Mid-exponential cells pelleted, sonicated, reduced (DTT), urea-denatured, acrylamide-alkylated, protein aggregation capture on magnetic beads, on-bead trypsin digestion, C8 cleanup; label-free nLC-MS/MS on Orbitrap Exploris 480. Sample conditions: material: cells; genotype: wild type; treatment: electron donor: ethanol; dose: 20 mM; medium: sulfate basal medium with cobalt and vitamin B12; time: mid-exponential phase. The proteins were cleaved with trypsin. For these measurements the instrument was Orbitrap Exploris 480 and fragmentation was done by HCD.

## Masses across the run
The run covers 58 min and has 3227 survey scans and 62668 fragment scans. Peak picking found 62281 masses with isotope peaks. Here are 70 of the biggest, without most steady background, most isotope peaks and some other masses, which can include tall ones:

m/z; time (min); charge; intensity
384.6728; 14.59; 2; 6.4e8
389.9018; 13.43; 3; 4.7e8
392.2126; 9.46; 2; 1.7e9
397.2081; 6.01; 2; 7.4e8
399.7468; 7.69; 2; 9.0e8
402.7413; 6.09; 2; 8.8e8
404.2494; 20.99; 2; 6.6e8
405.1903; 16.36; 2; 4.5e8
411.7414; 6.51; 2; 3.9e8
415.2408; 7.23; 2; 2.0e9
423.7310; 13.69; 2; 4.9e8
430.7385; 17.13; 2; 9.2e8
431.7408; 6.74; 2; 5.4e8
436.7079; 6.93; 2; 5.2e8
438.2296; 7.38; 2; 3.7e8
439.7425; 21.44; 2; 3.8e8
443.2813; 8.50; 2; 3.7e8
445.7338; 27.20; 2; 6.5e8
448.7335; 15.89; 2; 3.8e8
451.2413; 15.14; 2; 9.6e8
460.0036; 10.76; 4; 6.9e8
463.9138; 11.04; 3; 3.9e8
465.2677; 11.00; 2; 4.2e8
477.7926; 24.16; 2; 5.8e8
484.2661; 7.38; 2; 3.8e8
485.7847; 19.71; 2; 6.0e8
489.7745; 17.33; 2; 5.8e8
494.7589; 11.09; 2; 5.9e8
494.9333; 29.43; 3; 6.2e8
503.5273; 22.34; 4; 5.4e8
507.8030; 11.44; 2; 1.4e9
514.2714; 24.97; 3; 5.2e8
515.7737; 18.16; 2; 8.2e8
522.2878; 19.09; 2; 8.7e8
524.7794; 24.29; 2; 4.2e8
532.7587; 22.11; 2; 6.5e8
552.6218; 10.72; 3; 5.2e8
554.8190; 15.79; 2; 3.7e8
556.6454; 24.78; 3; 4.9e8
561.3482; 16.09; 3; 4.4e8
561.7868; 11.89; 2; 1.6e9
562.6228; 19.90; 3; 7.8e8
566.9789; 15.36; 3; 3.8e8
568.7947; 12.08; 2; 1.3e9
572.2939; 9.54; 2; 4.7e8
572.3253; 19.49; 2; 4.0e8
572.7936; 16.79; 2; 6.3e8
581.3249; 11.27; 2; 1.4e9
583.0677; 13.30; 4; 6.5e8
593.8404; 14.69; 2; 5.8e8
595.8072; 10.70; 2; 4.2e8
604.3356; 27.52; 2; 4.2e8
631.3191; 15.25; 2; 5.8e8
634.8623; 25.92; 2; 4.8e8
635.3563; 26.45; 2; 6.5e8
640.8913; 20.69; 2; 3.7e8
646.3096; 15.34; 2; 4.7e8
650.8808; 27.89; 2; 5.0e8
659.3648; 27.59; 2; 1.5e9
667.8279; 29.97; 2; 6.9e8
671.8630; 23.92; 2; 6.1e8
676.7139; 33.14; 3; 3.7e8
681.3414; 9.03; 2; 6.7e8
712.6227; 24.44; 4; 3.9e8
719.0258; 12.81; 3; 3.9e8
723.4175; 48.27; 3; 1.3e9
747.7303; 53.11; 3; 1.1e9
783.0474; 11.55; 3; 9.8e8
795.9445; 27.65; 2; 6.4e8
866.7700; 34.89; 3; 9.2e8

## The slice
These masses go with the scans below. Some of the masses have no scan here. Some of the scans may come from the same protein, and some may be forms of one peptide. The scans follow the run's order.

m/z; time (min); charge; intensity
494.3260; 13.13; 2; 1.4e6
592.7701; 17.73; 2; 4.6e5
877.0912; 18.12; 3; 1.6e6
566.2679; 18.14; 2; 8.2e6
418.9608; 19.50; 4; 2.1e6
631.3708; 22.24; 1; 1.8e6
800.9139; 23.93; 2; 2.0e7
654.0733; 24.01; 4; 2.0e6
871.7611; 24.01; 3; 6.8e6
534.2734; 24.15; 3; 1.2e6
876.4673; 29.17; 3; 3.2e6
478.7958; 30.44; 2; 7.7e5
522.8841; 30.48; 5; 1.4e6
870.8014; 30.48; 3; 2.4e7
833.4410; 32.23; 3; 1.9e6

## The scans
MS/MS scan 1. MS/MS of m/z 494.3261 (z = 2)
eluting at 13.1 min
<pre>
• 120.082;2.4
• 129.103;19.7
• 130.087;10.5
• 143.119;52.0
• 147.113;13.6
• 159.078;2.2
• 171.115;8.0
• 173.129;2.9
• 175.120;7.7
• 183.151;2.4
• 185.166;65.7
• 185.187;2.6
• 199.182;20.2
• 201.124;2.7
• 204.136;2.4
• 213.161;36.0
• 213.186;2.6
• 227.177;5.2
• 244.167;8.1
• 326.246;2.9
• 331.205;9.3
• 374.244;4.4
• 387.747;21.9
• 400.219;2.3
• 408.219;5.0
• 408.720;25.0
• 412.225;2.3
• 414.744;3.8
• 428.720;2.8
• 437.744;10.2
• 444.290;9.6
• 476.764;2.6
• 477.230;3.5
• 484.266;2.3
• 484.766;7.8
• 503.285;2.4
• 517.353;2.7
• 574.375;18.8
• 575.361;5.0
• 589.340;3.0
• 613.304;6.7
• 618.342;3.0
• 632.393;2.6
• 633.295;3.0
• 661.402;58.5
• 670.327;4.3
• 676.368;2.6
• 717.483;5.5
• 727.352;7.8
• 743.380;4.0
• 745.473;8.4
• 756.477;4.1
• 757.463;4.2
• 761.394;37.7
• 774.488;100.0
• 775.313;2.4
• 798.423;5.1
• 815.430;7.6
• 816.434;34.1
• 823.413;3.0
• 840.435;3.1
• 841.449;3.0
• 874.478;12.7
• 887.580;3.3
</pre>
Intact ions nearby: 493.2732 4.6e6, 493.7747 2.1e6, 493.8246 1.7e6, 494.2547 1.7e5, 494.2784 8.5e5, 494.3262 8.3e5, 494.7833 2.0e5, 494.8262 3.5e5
Fragment matches:
| m/z | ion |
|---|---|
| 159.078 | int. GT |
| 173.129 | int. LS-CO |
| 175.120 | y1 |
| 185.166 | a2 |
| 199.182 | int. IL-CO |
| 201.124 | int. LS |
| 213.161 | b2 |
| 227.177 | int. IL |
| 326.246 | b3 |
| 331.205 | y6²⁺ |
| 387.747 | y7²⁺ |
| 444.290 | y8²⁺ |
| 517.353 | y4 |
| 574.375 | y5 |
| 661.402 | y6 |
| 756.477 | y7-H2O |
| 757.463 | y7-NH3 |
| 774.488 | y7 |
| 887.580 | y8 |
Matches:
#1 VILSGTKLR selected as M+1: 99%

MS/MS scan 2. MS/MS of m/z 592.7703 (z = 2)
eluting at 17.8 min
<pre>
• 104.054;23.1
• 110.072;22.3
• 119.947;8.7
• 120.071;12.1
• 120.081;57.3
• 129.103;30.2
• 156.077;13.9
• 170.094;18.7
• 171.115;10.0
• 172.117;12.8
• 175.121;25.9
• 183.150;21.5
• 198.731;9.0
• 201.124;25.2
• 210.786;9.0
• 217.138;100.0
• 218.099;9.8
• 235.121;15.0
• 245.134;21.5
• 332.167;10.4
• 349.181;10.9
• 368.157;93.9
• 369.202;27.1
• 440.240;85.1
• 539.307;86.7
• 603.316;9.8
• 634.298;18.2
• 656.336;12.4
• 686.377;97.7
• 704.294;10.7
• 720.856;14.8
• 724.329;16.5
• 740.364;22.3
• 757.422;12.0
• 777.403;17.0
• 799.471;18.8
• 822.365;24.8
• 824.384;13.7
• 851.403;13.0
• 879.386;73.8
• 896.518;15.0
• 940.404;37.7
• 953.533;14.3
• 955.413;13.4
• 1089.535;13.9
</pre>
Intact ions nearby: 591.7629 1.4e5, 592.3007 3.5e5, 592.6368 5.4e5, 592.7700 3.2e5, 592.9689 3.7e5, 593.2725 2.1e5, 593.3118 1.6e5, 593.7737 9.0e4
Fragment matches:
| m/z | ion |
|---|---|
| 104.054 | M immonium |
| 110.072 | H immonium |
| 156.077 | y1 |
| 217.138 | a2 |
| 245.134 | b2 |
| 332.167 | b3 |
| 368.157 | y3 |
| 704.294 | b7 |
| 724.329 | y7 |
| 940.404 | y9 |
Matches:
#1 MLSEGGEIPDH: 99%

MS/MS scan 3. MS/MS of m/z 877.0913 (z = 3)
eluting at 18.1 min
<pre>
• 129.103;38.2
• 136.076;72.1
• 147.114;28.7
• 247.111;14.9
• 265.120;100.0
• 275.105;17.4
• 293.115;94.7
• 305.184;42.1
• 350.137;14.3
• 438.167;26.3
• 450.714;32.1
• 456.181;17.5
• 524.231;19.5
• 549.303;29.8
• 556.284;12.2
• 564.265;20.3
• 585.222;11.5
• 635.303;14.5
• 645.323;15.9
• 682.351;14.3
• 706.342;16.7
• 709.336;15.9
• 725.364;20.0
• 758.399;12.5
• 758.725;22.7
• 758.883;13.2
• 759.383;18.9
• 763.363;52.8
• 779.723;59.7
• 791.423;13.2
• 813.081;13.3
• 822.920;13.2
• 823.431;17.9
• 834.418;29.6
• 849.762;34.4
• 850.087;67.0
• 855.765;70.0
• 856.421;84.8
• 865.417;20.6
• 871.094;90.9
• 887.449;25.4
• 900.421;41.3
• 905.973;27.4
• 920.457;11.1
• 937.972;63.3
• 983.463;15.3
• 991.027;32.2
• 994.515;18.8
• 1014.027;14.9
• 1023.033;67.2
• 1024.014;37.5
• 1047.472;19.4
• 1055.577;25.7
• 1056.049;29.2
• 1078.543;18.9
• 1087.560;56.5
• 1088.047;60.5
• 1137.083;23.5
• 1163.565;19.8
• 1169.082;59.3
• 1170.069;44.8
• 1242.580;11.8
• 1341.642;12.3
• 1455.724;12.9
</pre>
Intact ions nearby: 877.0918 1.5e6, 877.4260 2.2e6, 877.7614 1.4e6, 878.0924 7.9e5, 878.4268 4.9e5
Fragment matches:
| m/z | ion |
|---|---|
| 129.103 | y1-H2O |
| 136.076 | Y immonium |
| 147.114 | y1 |
| 265.120 | a2 |
| 275.105 | b2-H2O |
| 293.115 | b2 |
| 305.184 | y3 |
| 350.137 | int. YEG |
| 438.167 | b3-H2O |
| 450.714 | y10²⁺ |
| 456.181 | b3 |
| 524.231 | y11²⁺ |
| 564.265 | y6 |
| 585.222 | b4 |
| 635.303 | y7 |
| 706.342 | y8 |
| 709.336 | y14²⁺ |
| 725.364 | y21³⁺ |
| 758.883 | y15²⁺ |
| 759.383 | y15²⁺ iso1 |
| 763.363 | y9 |
| 779.723 | y22³⁺ |
| 822.920 | y16²⁺ |
| 856.421 | b14-H2O²⁺ |
| 865.417 | b14²⁺ |
| 871.094 | precursor-H2O³⁺ |
| 887.449 | y17²⁺ |
| 900.421 | y10 |
| 905.973 | y18-CH4SO²⁺ |
| 937.972 | y18²⁺ |
| 983.463 | y11-CH4SO |
| 991.027 | y20-CH4SO²⁺ |
| 994.515 | y19²⁺ |
| 1014.027 | y20-H2O²⁺ |
| 1023.033 | y20²⁺ |
| 1047.472 | y11 |
| 1078.543 | y21-H2O²⁺ |
| 1087.560 | y21²⁺ |
| 1137.083 | y22-CH4SO²⁺ |
| 1169.082 | y22²⁺ |
| 1341.642 | b11 |
Matches:
#1 EYYEGLTEKVEIKM[Oxidation]HGAASGDSAK: 99%

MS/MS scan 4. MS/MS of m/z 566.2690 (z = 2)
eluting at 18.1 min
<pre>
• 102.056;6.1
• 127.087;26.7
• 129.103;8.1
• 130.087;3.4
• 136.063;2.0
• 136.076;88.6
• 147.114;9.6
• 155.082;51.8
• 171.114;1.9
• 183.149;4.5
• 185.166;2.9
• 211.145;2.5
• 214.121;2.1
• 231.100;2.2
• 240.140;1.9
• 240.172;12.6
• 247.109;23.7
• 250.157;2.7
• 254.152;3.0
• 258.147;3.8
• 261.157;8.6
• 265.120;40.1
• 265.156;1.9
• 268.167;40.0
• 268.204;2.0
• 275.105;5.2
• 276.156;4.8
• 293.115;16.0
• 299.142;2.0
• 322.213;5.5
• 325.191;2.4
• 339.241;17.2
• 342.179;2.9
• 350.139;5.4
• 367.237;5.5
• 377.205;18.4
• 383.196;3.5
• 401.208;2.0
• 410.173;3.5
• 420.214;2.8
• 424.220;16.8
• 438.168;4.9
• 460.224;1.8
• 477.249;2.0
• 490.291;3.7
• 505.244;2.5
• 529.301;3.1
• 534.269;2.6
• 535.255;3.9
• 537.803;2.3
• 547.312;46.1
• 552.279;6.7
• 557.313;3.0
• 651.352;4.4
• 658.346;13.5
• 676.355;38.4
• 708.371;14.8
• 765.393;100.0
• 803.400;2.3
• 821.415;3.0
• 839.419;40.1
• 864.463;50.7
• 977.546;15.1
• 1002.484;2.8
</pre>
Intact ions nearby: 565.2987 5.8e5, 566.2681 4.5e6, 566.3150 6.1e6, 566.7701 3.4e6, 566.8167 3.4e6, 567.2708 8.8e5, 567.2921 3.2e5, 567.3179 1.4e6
Compared with scan 3, the neutral mass is about 1497.73 Da lighter. The peaks in common include that scan's b2 and y1. Shifted by that mass, divided by the ion's charge: that scan's y22²⁺ to 420.214 (y7²⁺ here).
Fragment matches:
| m/z | ion |
|---|---|
| 102.056 | a1 |
| 129.103 | y1-H2O |
| 130.087 | y1-NH3 |
| 136.076 | Y immonium |
| 147.114 | y1 |
| 171.114 | int. GL |
| 231.100 | int. TE |
| 258.147 | y2-H2O |
| 265.120 | a2 |
| 265.156 | y5-H2O²⁺ |
| 275.105 | b2-H2O |
| 276.156 | y2 |
| 293.115 | b2 |
| 350.139 | int. YEG |
| 377.205 | y3 |
| 401.208 | int. EGLT |
| 420.214 | y7²⁺ |
| 438.168 | b3-H2O |
| 490.291 | y4 |
| 529.301 | y5-H2O |
| 547.312 | y5 |
| 658.346 | y6-H2O |
| 676.355 | y6 |
| 821.415 | y7-H2O |
| 839.419 | y7 |
| 1002.484 | y8 |
Matches:
#1 EYYEGLTEK: 99%
Another precursor seems to contribute: GPLVGGVQYGGK (2+, m/z 566.31): b2 155.082, y3 261.157, b3 268.167, b4 367.237, y4 424.220, y5 552.279, y6 651.352, y7 708.371, y8 765.393, y9 864.463, y10 977.546

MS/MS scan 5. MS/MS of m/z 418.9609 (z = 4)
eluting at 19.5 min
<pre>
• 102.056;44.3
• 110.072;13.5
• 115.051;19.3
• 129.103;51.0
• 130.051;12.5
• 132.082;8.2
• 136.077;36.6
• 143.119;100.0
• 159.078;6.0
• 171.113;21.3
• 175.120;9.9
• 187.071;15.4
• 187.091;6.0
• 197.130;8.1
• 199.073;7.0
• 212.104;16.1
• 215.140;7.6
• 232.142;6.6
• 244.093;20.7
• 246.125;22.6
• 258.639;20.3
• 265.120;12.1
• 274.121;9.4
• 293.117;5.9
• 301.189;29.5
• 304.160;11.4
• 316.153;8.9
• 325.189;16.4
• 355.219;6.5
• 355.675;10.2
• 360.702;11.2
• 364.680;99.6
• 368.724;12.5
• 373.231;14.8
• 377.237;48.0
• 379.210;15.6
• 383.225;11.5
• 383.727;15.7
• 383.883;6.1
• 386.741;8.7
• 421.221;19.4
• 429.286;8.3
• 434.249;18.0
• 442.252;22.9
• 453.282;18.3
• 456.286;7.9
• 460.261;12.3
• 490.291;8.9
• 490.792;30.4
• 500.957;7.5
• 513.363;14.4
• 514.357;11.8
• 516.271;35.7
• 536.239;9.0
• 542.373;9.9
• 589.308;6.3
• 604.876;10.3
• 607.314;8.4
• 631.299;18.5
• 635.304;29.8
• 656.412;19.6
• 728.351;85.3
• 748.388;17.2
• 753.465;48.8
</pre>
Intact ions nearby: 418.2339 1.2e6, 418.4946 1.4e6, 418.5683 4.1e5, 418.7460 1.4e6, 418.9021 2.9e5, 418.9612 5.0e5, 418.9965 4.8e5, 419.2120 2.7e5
Fragment matches:
| m/z | ion |
|---|---|
| 102.056 | E immonium |
| 110.072 | H immonium |
| 175.120 | y1 |
| 232.142 | y2 |
| 244.093 | int. EGG |
| 258.639 | y4²⁺ |
| 316.153 | y5²⁺ |
| 355.219 | b3-H2O |
| 355.675 | y6-H2O²⁺ |
| 364.680 | y6²⁺ |
| 373.231 | b3 |
| 379.210 | y3 |
| 421.221 | y7²⁺ |
| 442.252 | b4-H2O |
| 460.261 | b4 |
| 516.271 | y4 |
| 589.308 | b5 |
| 631.299 | y5 |
| 728.351 | y6 |
Matches:
#1 KMLSEGGEIPDHFGR: 99%
Another precursor seems to contribute: AVYEKDVLPNLKPGK (4+, m/z 418.49): b2 171.113, y3 301.189, y4 429.286, y5 542.373, y6 656.412, y7 753.465

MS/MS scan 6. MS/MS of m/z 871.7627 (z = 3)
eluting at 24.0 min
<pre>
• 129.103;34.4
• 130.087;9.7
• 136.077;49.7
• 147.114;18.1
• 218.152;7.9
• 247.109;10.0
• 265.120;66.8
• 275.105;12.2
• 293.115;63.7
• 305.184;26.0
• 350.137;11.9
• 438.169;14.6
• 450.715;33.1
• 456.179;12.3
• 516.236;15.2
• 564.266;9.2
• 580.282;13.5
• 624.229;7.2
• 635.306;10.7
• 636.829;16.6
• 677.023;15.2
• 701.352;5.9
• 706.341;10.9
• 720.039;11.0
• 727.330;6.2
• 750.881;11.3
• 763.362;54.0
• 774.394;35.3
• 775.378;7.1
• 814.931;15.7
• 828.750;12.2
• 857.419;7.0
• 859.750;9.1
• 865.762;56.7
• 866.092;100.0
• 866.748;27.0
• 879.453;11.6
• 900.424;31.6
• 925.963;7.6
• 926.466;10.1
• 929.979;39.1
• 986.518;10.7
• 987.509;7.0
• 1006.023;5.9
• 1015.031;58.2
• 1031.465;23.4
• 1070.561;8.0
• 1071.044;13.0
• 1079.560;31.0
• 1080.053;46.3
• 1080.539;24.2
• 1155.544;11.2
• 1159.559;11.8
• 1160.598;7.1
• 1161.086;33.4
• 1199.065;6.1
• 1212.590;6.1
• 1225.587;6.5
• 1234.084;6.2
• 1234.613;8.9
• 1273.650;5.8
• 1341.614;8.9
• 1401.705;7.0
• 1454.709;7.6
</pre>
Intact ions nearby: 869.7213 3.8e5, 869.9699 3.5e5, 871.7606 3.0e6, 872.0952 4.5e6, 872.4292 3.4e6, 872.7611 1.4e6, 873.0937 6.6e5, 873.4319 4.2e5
Relative to scan 3, the neutral mass is about 15.99 Da lighter. Shared peaks include that scan's y1, y3, y6, y7, y8, y9, y10 and y10²⁺. Shifted by that mass, divided by the ion's charge: scan 3's y11 to 1031.465, y11²⁺ to 516.236, y14²⁺ to 701.352, y15²⁺ to 750.881, y16²⁺ to 814.931.
Fragment matches:
| m/z | ion |
|---|---|
| 129.103 | y1-H2O |
| 130.087 | y1-NH3 |
| 136.077 | Y immonium |
| 147.114 | y1 |
| 218.152 | y2 |
| 265.120 | a2 |
| 275.105 | b2-H2O |
| 293.115 | b2 |
| 305.184 | y3 |
| 350.137 | int. YEG |
| 438.169 | b3-H2O |
| 450.715 | y10²⁺ |
| 456.179 | b3 |
| 516.236 | y11²⁺ |
| 564.266 | y6 |
| 580.282 | y12²⁺ |
| 624.229 | b5-H2O |
| 635.306 | y7 |
| 636.829 | y13²⁺ |
| 701.352 | y14²⁺ |
| 706.341 | y8 |
| 720.039 | y21³⁺ |
| 750.881 | y15²⁺ |
| 763.362 | y9 |
| 774.394 | y22³⁺ |
| 814.931 | y16²⁺ |
| 828.750 | y23³⁺ |
| 865.762 | precursor-H2O³⁺ |
| 866.092 | precursor-NH3³⁺ |
| 879.453 | y17²⁺ |
| 900.424 | y10 |
| 925.963 | b15²⁺ |
| 926.466 | b15²⁺ iso1 |
| 929.979 | y18²⁺ |
| 986.518 | y19²⁺ |
| 1006.023 | y20-H2O²⁺ |
| 1015.031 | y20²⁺ |
| 1031.465 | y11 |
| 1071.044 | y21-NH3²⁺ |
| 1079.560 | y21²⁺ |
| 1080.053 | y21²⁺ iso1 |
| 1159.559 | y12 |
| 1161.086 | y22²⁺ |
| 1212.590 | b10 |
| 1234.084 | b23²⁺ |
| 1401.705 | y14 |
| 1454.709 | b12 |
Matches:
#1 EYYEGLTEKVEIKMHGAASGDSAK: 99%

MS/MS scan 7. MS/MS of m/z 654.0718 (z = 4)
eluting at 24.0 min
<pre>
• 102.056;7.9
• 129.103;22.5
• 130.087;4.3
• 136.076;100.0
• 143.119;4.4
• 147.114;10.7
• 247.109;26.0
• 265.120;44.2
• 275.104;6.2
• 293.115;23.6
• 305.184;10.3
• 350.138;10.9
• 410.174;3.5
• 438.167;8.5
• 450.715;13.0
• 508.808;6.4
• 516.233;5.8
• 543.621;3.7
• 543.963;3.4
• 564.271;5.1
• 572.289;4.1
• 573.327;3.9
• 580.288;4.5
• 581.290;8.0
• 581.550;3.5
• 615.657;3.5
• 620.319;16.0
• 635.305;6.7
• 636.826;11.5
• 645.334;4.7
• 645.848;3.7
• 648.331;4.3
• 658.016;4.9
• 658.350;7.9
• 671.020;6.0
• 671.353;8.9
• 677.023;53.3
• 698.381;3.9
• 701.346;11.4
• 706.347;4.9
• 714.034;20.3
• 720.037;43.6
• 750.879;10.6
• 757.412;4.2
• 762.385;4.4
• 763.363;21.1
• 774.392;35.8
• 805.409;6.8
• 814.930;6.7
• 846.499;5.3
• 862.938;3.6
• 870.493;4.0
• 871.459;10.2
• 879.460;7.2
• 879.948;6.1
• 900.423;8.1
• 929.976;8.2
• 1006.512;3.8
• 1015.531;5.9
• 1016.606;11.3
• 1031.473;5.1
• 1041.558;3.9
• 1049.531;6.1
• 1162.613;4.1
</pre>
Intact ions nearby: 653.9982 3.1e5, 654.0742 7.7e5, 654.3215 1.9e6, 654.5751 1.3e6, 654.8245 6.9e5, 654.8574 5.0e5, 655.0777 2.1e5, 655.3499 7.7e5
The same neutral mass as scan 6, in a different charge state and at about the same time. The peaks in common include scan 6's y13²⁺, y14²⁺, y15²⁺, y16²⁺, y17²⁺, y18²⁺, y21³⁺ and y22³⁺.
Fragment matches:
| m/z | ion |
|---|---|
| 102.056 | a1 |
| 129.103 | y1-H2O |
| 130.087 | y1-NH3 |
| 136.076 | Y immonium |
| 147.114 | y1 |
| 265.120 | a2 |
| 275.104 | b2-H2O |
| 293.115 | b2 |
| 305.184 | y3 |
| 350.138 | int. YEG |
| 438.167 | b3-H2O |
| 450.715 | y10²⁺ |
| 516.233 | y11²⁺ |
| 543.621 | y16³⁺ |
| 564.271 | y6 |
| 580.288 | y12²⁺ |
| 620.319 | y18³⁺ |
| 635.305 | y7 |
| 636.826 | y13²⁺ |
| 658.016 | y19³⁺ |
| 658.350 | y19³⁺ iso1 |
| 677.023 | y20³⁺ |
| 701.346 | y14²⁺ |
| 706.347 | y8 |
| 720.037 | y21³⁺ |
| 750.879 | y15²⁺ |
| 763.363 | y9 |
| 774.392 | y22³⁺ |
| 814.930 | y16²⁺ |
| 879.460 | y17²⁺ |
| 900.423 | y10 |
| 929.976 | y18²⁺ |
| 1006.512 | y20-NH3²⁺ |
| 1031.473 | y11 |
Matches:
#1 EYYEGLTEKVEIKMHGAASGDSAK: 99%

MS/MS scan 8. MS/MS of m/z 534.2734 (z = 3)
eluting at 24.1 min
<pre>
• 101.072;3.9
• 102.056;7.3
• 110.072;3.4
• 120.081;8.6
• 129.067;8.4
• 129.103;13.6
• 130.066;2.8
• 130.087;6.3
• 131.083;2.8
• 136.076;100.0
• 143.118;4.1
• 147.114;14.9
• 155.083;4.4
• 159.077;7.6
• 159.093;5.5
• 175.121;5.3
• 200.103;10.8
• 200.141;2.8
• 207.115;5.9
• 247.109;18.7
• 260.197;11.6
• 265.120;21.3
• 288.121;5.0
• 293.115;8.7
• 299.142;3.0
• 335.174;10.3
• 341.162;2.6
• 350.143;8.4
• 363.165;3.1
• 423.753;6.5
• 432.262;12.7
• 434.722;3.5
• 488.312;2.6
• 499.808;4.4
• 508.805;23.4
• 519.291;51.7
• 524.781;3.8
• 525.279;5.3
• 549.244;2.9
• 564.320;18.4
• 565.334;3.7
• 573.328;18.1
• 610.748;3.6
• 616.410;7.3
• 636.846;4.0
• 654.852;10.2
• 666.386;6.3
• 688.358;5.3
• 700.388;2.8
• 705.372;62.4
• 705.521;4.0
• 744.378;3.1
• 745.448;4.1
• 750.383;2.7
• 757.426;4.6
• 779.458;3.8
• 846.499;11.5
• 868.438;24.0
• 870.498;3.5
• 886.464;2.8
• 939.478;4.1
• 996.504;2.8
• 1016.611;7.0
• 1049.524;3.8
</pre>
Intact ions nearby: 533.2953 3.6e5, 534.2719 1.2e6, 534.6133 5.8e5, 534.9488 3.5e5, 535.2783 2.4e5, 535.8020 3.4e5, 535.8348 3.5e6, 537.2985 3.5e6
Against scan 4, this peptide measures about 469.27 Da heavier. Shared peaks include scan 4's b2 and y1. Moved by the same mass, divided by the ion's charge: scan 4's y2 to 745.448 (y6 here), y3 to 846.499 (y7 here), y7²⁺ to 654.852 (y11²⁺ here).
Fragment matches:
| m/z | ion |
|---|---|
| 102.056 | a1 |
| 129.103 | y1-H2O |
| 130.087 | y1-NH3 |
| 136.076 | Y immonium |
| 147.114 | y1 |
| 260.197 | y2 |
| 265.120 | a2 |
| 293.115 | b2 |
| 423.753 | y7²⁺ |
| 488.312 | y4 |
| 499.808 | y9-H2O²⁺ |
| 508.805 | y9²⁺ |
| 564.320 | y10-H2O²⁺ |
| 573.328 | y10²⁺ |
| 616.410 | y5 |
| 654.852 | y11²⁺ |
| 745.448 | y6 |
| 846.499 | y7 |
| 1016.611 | y9 |
Matches:
#1 EYYEGLTEKVEIK: 90%

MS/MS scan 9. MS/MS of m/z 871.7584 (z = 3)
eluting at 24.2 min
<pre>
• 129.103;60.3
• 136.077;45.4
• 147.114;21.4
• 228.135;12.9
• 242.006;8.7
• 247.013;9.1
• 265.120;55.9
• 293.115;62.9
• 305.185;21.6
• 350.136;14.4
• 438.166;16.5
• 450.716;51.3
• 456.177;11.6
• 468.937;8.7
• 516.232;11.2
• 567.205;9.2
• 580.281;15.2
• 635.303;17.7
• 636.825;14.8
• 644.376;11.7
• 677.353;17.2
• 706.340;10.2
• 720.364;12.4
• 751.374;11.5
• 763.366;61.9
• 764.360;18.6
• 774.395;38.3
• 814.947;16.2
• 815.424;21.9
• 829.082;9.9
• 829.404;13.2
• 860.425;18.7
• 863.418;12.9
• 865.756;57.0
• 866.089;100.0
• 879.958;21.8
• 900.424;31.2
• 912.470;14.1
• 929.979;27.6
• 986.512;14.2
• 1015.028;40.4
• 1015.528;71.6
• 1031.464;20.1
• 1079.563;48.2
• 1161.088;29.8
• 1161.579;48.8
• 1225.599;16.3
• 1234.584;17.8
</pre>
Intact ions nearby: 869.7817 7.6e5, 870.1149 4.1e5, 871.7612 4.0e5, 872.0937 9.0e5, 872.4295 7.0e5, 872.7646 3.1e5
Same neutral mass as scan 7, at another charge and at about the same time. Recurring here: that scan's y10, y10²⁺, y11, y11²⁺, y12²⁺, y13²⁺, y18²⁺ and y22³⁺.
Fragment matches:
| m/z | ion |
|---|---|
| 129.103 | y1-H2O |
| 136.077 | Y immonium |
| 147.114 | y1 |
| 265.120 | a2 |
| 293.115 | b2 |
| 305.185 | y3 |
| 350.136 | int. YEG |
| 438.166 | b3-H2O |
| 450.716 | y10²⁺ |
| 456.177 | b3 |
| 516.232 | y11²⁺ |
| 567.205 | b4-H2O |
| 580.281 | y12²⁺ |
| 635.303 | y7 |
| 636.825 | y13²⁺ |
| 706.340 | y8 |
| 763.366 | y9 |
| 774.395 | y22³⁺ |
| 865.756 | precursor-H2O³⁺ |
| 866.089 | precursor-NH3³⁺ |
| 900.424 | y10 |
| 929.979 | y18²⁺ |
| 986.512 | y19²⁺ |
| 1015.028 | y20²⁺ |
| 1015.528 | y20²⁺ iso1 |
| 1031.464 | y11 |
| 1079.563 | y21²⁺ |
| 1161.088 | y22²⁺ |
Matches:
#1 EYYEGLTEKVEIKMHGAASGDSAK: 99%

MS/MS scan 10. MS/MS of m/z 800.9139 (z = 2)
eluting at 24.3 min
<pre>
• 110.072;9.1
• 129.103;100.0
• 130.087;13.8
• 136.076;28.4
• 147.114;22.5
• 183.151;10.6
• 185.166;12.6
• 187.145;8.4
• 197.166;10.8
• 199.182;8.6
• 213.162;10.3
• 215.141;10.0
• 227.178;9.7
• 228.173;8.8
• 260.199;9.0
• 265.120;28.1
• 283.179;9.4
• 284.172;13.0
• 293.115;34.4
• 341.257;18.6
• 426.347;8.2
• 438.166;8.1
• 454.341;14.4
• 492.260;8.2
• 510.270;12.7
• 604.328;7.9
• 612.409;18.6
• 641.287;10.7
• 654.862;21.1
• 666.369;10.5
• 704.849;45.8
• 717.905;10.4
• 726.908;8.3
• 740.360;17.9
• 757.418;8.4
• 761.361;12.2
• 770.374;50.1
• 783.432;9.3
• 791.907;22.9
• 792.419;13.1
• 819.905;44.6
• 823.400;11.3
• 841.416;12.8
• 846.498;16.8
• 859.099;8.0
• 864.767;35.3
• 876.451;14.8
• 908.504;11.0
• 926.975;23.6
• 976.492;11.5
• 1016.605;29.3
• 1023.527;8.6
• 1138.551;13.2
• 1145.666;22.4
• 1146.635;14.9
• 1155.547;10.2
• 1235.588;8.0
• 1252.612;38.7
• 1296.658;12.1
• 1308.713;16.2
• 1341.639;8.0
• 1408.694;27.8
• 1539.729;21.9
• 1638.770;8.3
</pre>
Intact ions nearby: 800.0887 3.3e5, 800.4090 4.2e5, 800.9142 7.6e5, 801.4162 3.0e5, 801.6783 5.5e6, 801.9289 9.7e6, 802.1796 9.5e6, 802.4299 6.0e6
The same neutral mass as scan 8, at another charge and at about the same time. The peaks in common include that scan's b2, y1, y2, y7, y9 and y11²⁺.
Fragment matches:
| m/z | ion |
|---|---|
| 129.103 | y1-H2O |
| 130.087 | y1-NH3 |
| 136.076 | Y immonium |
| 147.114 | y1 |
| 260.199 | y2 |
| 265.120 | a2 |
| 293.115 | b2 |
| 438.166 | b3-H2O |
| 654.862 | y11²⁺ |
| 791.907 | precursor-H2O²⁺ |
| 846.498 | y7 |
| 1016.605 | y9 |
| 1308.713 | y11 |
| 1341.639 | b11 |
Matches:
#1 EYYEGLTEKVEIK: 90%
Another precursor seems to contribute: KVIISAPGKNEDVTIVMGVNDDELRPEHK (4+, m/z 801.67): b2 228.173, y2 284.172, b3 341.257, b4 454.341, y4 510.270, b6 612.409, y5 666.369, y7 908.504, y8 1023.527, y9 1138.551, y12 1408.694, y13 1539.729

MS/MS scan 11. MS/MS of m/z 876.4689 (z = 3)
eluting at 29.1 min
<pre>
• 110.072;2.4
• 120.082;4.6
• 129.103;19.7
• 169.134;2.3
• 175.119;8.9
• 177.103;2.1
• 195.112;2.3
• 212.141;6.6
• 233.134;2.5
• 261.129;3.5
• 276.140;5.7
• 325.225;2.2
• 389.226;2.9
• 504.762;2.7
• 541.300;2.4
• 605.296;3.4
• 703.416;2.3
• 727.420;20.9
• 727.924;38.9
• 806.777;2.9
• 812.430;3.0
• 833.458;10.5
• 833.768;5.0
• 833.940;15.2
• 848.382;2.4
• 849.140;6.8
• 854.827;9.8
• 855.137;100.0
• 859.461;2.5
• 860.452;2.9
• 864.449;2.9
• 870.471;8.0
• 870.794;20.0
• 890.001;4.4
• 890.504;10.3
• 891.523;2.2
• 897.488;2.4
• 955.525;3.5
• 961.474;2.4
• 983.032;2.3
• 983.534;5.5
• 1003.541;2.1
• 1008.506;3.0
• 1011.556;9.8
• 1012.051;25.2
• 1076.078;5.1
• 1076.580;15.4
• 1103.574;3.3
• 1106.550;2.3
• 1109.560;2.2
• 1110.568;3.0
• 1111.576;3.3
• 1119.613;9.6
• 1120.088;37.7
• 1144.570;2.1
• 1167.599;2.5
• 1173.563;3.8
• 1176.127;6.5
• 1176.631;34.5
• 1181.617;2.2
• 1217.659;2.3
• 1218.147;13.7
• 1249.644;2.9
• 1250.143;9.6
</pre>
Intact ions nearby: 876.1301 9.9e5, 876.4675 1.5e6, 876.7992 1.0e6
Fragment matches:
| m/z | ion |
|---|---|
| 110.072 | H immonium |
| 120.082 | F immonium |
| 175.119 | y1 |
| 195.112 | b3²⁺ |
| 212.141 | b2-CH4SO |
| 276.140 | b2 |
| 325.225 | b3-CH4SO |
| 389.226 | b3 |
| 541.300 | b5-CH4SO |
| 605.296 | b5 |
| 727.420 | y12²⁺ |
| 727.924 | y12²⁺ iso1 |
| 833.458 | y14²⁺ |
| 848.382 | b8 |
| 890.001 | y15²⁺ |
| 890.504 | y15²⁺ iso1 |
| 961.474 | b9 |
| 983.032 | y17²⁺ |
| 983.534 | y17²⁺ iso1 |
| 1011.556 | y18²⁺ |
| 1012.051 | y18²⁺ iso1 |
| 1076.078 | y19²⁺ |
| 1076.580 | y19²⁺ iso1 |
| 1110.568 | y20-H2O²⁺ |
| 1167.599 | y21-NH3²⁺ |
| 1173.563 | b11 |
| 1176.127 | y21²⁺ |
| 1176.631 | y21²⁺ iso1 |
| 1249.644 | y22²⁺ |
| 1250.143 | y22²⁺ iso1 |
Matches:
#1 KM[Oxidation]LSEGGEIPDHFGRDEVLVILR selected as M+1: 90%

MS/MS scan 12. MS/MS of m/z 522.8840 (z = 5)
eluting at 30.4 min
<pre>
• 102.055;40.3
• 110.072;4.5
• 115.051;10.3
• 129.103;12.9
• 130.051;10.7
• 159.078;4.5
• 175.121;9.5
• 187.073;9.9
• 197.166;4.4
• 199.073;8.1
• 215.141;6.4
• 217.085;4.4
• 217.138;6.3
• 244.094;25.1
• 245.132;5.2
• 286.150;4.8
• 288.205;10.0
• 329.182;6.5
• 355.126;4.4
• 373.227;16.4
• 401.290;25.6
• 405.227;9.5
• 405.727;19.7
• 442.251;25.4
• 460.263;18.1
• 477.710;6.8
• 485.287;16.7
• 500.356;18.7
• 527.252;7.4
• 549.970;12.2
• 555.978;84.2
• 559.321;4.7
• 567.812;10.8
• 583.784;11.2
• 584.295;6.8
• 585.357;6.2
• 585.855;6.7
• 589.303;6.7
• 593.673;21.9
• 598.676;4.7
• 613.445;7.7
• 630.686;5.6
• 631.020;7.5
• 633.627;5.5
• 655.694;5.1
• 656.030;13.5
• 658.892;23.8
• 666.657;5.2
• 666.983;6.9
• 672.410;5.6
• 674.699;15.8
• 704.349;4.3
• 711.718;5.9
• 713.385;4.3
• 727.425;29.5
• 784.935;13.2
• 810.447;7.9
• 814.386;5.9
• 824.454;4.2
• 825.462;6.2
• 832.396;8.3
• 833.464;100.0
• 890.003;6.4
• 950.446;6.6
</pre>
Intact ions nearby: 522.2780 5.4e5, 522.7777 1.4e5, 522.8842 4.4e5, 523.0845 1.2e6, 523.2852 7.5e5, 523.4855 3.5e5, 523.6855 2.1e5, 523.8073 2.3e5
Against scan 5, this peptide measures about 937.57 Da heavier. Shared peaks include scan 5's b3, b4, b5 and y1. Moved by the same mass, divided by the ion's charge: that scan's y4²⁺ to 727.425 (y12²⁺ here), y5²⁺ to 784.935 (y13²⁺ here), y6²⁺ to 833.464 (y14²⁺ here), y7²⁺ to 890.003 (y15²⁺ here).
Fragment matches:
| m/z | ion |
|---|---|
| 102.055 | E immonium |
| 110.072 | H immonium |
| 115.051 | int. GG |
| 159.078 | int. EG-CO |
| 175.121 | y1 |
| 187.073 | int. EG |
| 199.073 | int. SE-H2O |
| 217.085 | int. SE |
| 217.138 | int. ML-CO |
| 244.094 | int. EGG |
| 245.132 | int. ML |
| 286.150 | b5-H2O²⁺ |
| 288.205 | y2 |
| 373.227 | b3 |
| 401.290 | y3 |
| 442.251 | b4-H2O |
| 460.263 | b4 |
| 485.287 | y12³⁺ |
| 500.356 | y4 |
| 555.978 | y14³⁺ |
| 585.357 | y10²⁺ |
| 585.855 | y10²⁺ iso1 |
| 589.303 | b5 |
| 593.673 | y15³⁺ |
| 613.445 | y5 |
| 633.627 | b17³⁺ |
| 655.694 | y17³⁺ |
| 658.892 | y11²⁺ |
| 666.657 | b18³⁺ |
| 674.699 | y18³⁺ |
| 704.349 | b19³⁺ |
| 727.425 | y12²⁺ |
| 784.935 | y13²⁺ |
| 814.386 | b8-H2O |
| 824.454 | y14-H2O²⁺ |
| 832.396 | b8 |
| 833.464 | y14²⁺ |
| 890.003 | y15²⁺ |
Matches:
#1 KMLSEGGEIPDHFGRDEVLVILR: 99%

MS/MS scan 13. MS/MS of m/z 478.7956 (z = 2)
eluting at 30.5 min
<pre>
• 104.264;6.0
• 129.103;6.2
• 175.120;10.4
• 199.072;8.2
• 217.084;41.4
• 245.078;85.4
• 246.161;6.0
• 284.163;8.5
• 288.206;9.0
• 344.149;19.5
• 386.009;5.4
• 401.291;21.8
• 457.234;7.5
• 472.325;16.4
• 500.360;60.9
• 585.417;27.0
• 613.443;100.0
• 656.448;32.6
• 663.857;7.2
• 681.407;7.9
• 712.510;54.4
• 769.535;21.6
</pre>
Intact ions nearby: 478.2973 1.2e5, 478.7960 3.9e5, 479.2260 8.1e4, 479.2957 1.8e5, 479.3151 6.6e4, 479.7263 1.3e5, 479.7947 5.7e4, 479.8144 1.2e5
Compared with scan 12, the neutral mass is about 1653.81 Da lighter. The peaks in common include scan 12's y1, y2, y3, y4 and y5.
Fragment matches:
| m/z | ion |
|---|---|
| 175.120 | y1 |
| 217.084 | a2 |
| 245.078 | b2 |
| 288.206 | y2 |
| 344.149 | b3 |
| 401.291 | y3 |
| 457.234 | b4 |
| 500.360 | y4 |
| 613.443 | y5 |
| 712.510 | y6 |
Matches:
#1 DEVLVILR: 99%
Another precursor seems to contribute: STLALILAR (2+, m/z 479.31): y4 472.325, y5 585.417, y6 656.448, y7 769.535

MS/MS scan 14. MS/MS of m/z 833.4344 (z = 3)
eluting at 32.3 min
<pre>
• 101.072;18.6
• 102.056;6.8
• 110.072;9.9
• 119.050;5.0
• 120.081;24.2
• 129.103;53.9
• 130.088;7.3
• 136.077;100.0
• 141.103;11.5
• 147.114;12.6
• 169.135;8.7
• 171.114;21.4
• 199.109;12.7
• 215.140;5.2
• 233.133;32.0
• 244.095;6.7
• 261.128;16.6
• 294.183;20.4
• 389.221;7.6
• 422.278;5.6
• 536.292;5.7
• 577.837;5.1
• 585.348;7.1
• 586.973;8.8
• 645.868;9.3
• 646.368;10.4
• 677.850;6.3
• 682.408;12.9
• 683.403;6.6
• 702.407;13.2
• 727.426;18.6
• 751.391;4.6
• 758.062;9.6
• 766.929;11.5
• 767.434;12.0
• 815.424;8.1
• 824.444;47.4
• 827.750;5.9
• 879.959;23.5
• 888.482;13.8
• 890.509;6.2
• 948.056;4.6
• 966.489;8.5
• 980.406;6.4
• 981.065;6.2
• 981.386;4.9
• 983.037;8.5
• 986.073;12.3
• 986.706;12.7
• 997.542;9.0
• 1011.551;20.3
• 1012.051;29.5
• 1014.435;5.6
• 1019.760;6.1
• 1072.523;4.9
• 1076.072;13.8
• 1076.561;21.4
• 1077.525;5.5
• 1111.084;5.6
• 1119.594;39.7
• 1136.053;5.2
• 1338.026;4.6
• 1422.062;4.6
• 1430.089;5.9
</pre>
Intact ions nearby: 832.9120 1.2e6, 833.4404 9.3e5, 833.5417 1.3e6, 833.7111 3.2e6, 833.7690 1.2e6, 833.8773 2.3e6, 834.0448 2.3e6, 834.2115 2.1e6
Compared with scan 12, the neutral mass is about 112.10 Da lighter. Recurring here: that scan's y10²⁺ and y12²⁺. Shifted by that mass: that scan's b3 to 261.128 (b2 here).
Fragment matches:
| m/z | ion |
|---|---|
| 102.056 | E immonium |
| 110.072 | H immonium |
| 120.081 | F immonium |
| 233.133 | a2 |
| 244.095 | int. EGG |
| 261.128 | b2 |
| 585.348 | y10²⁺ |
| 727.426 | y12²⁺ |
| 824.444 | y14-H2O²⁺ |
| 827.750 | precursor-NH3³⁺ |
| 983.037 | y17²⁺ |
| 1011.551 | y18²⁺ |
| 1012.051 | y18²⁺ iso1 |
| 1076.072 | y19²⁺ |
| 1111.084 | y20-NH3²⁺ |
| 1119.594 | y20²⁺ |
Matches:
#1 M[Oxidation]LSEGGEIPDHFGRDEVLVILR: 90%

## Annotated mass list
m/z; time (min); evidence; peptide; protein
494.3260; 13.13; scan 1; VILSGTKLR selected as M+1; sat
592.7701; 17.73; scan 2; MLSEGGEIPDH; sat
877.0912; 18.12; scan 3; EYYEGLTEKVEIKM[Oxidation]HGAASGDSAK; sat
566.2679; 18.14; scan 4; EYYEGLTEK; sat
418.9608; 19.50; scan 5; KMLSEGGEIPDHFGR; sat
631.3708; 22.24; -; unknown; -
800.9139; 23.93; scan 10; EYYEGLTEKVEIK; sat
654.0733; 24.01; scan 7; EYYEGLTEKVEIKMHGAASGDSAK; sat
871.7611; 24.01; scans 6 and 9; EYYEGLTEKVEIKMHGAASGDSAK; sat
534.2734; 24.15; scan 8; EYYEGLTEKVEIK; sat
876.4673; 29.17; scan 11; KM[Oxidation]LSEGGEIPDHFGRDEVLVILR selected as M+1; sat
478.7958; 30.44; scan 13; DEVLVILR; sat
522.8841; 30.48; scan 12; KMLSEGGEIPDHFGRDEVLVILR; sat
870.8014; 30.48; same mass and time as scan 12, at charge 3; KMLSEGGEIPDHFGRDEVLVILR; sat
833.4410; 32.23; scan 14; M[Oxidation]LSEGGEIPDHFGRDEVLVILR; sat

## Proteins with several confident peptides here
- Scans 1, 2, 3, 4, 5, 6, 7, 8, 9, 10, 11, 12, 13 and 14: 9 peptides of sulfate adenylyltransferase (sat, A0A4P6HMC6, Solidesulfovibrio carbinolicus). These scans cover residues 375-430 of its 430 residues.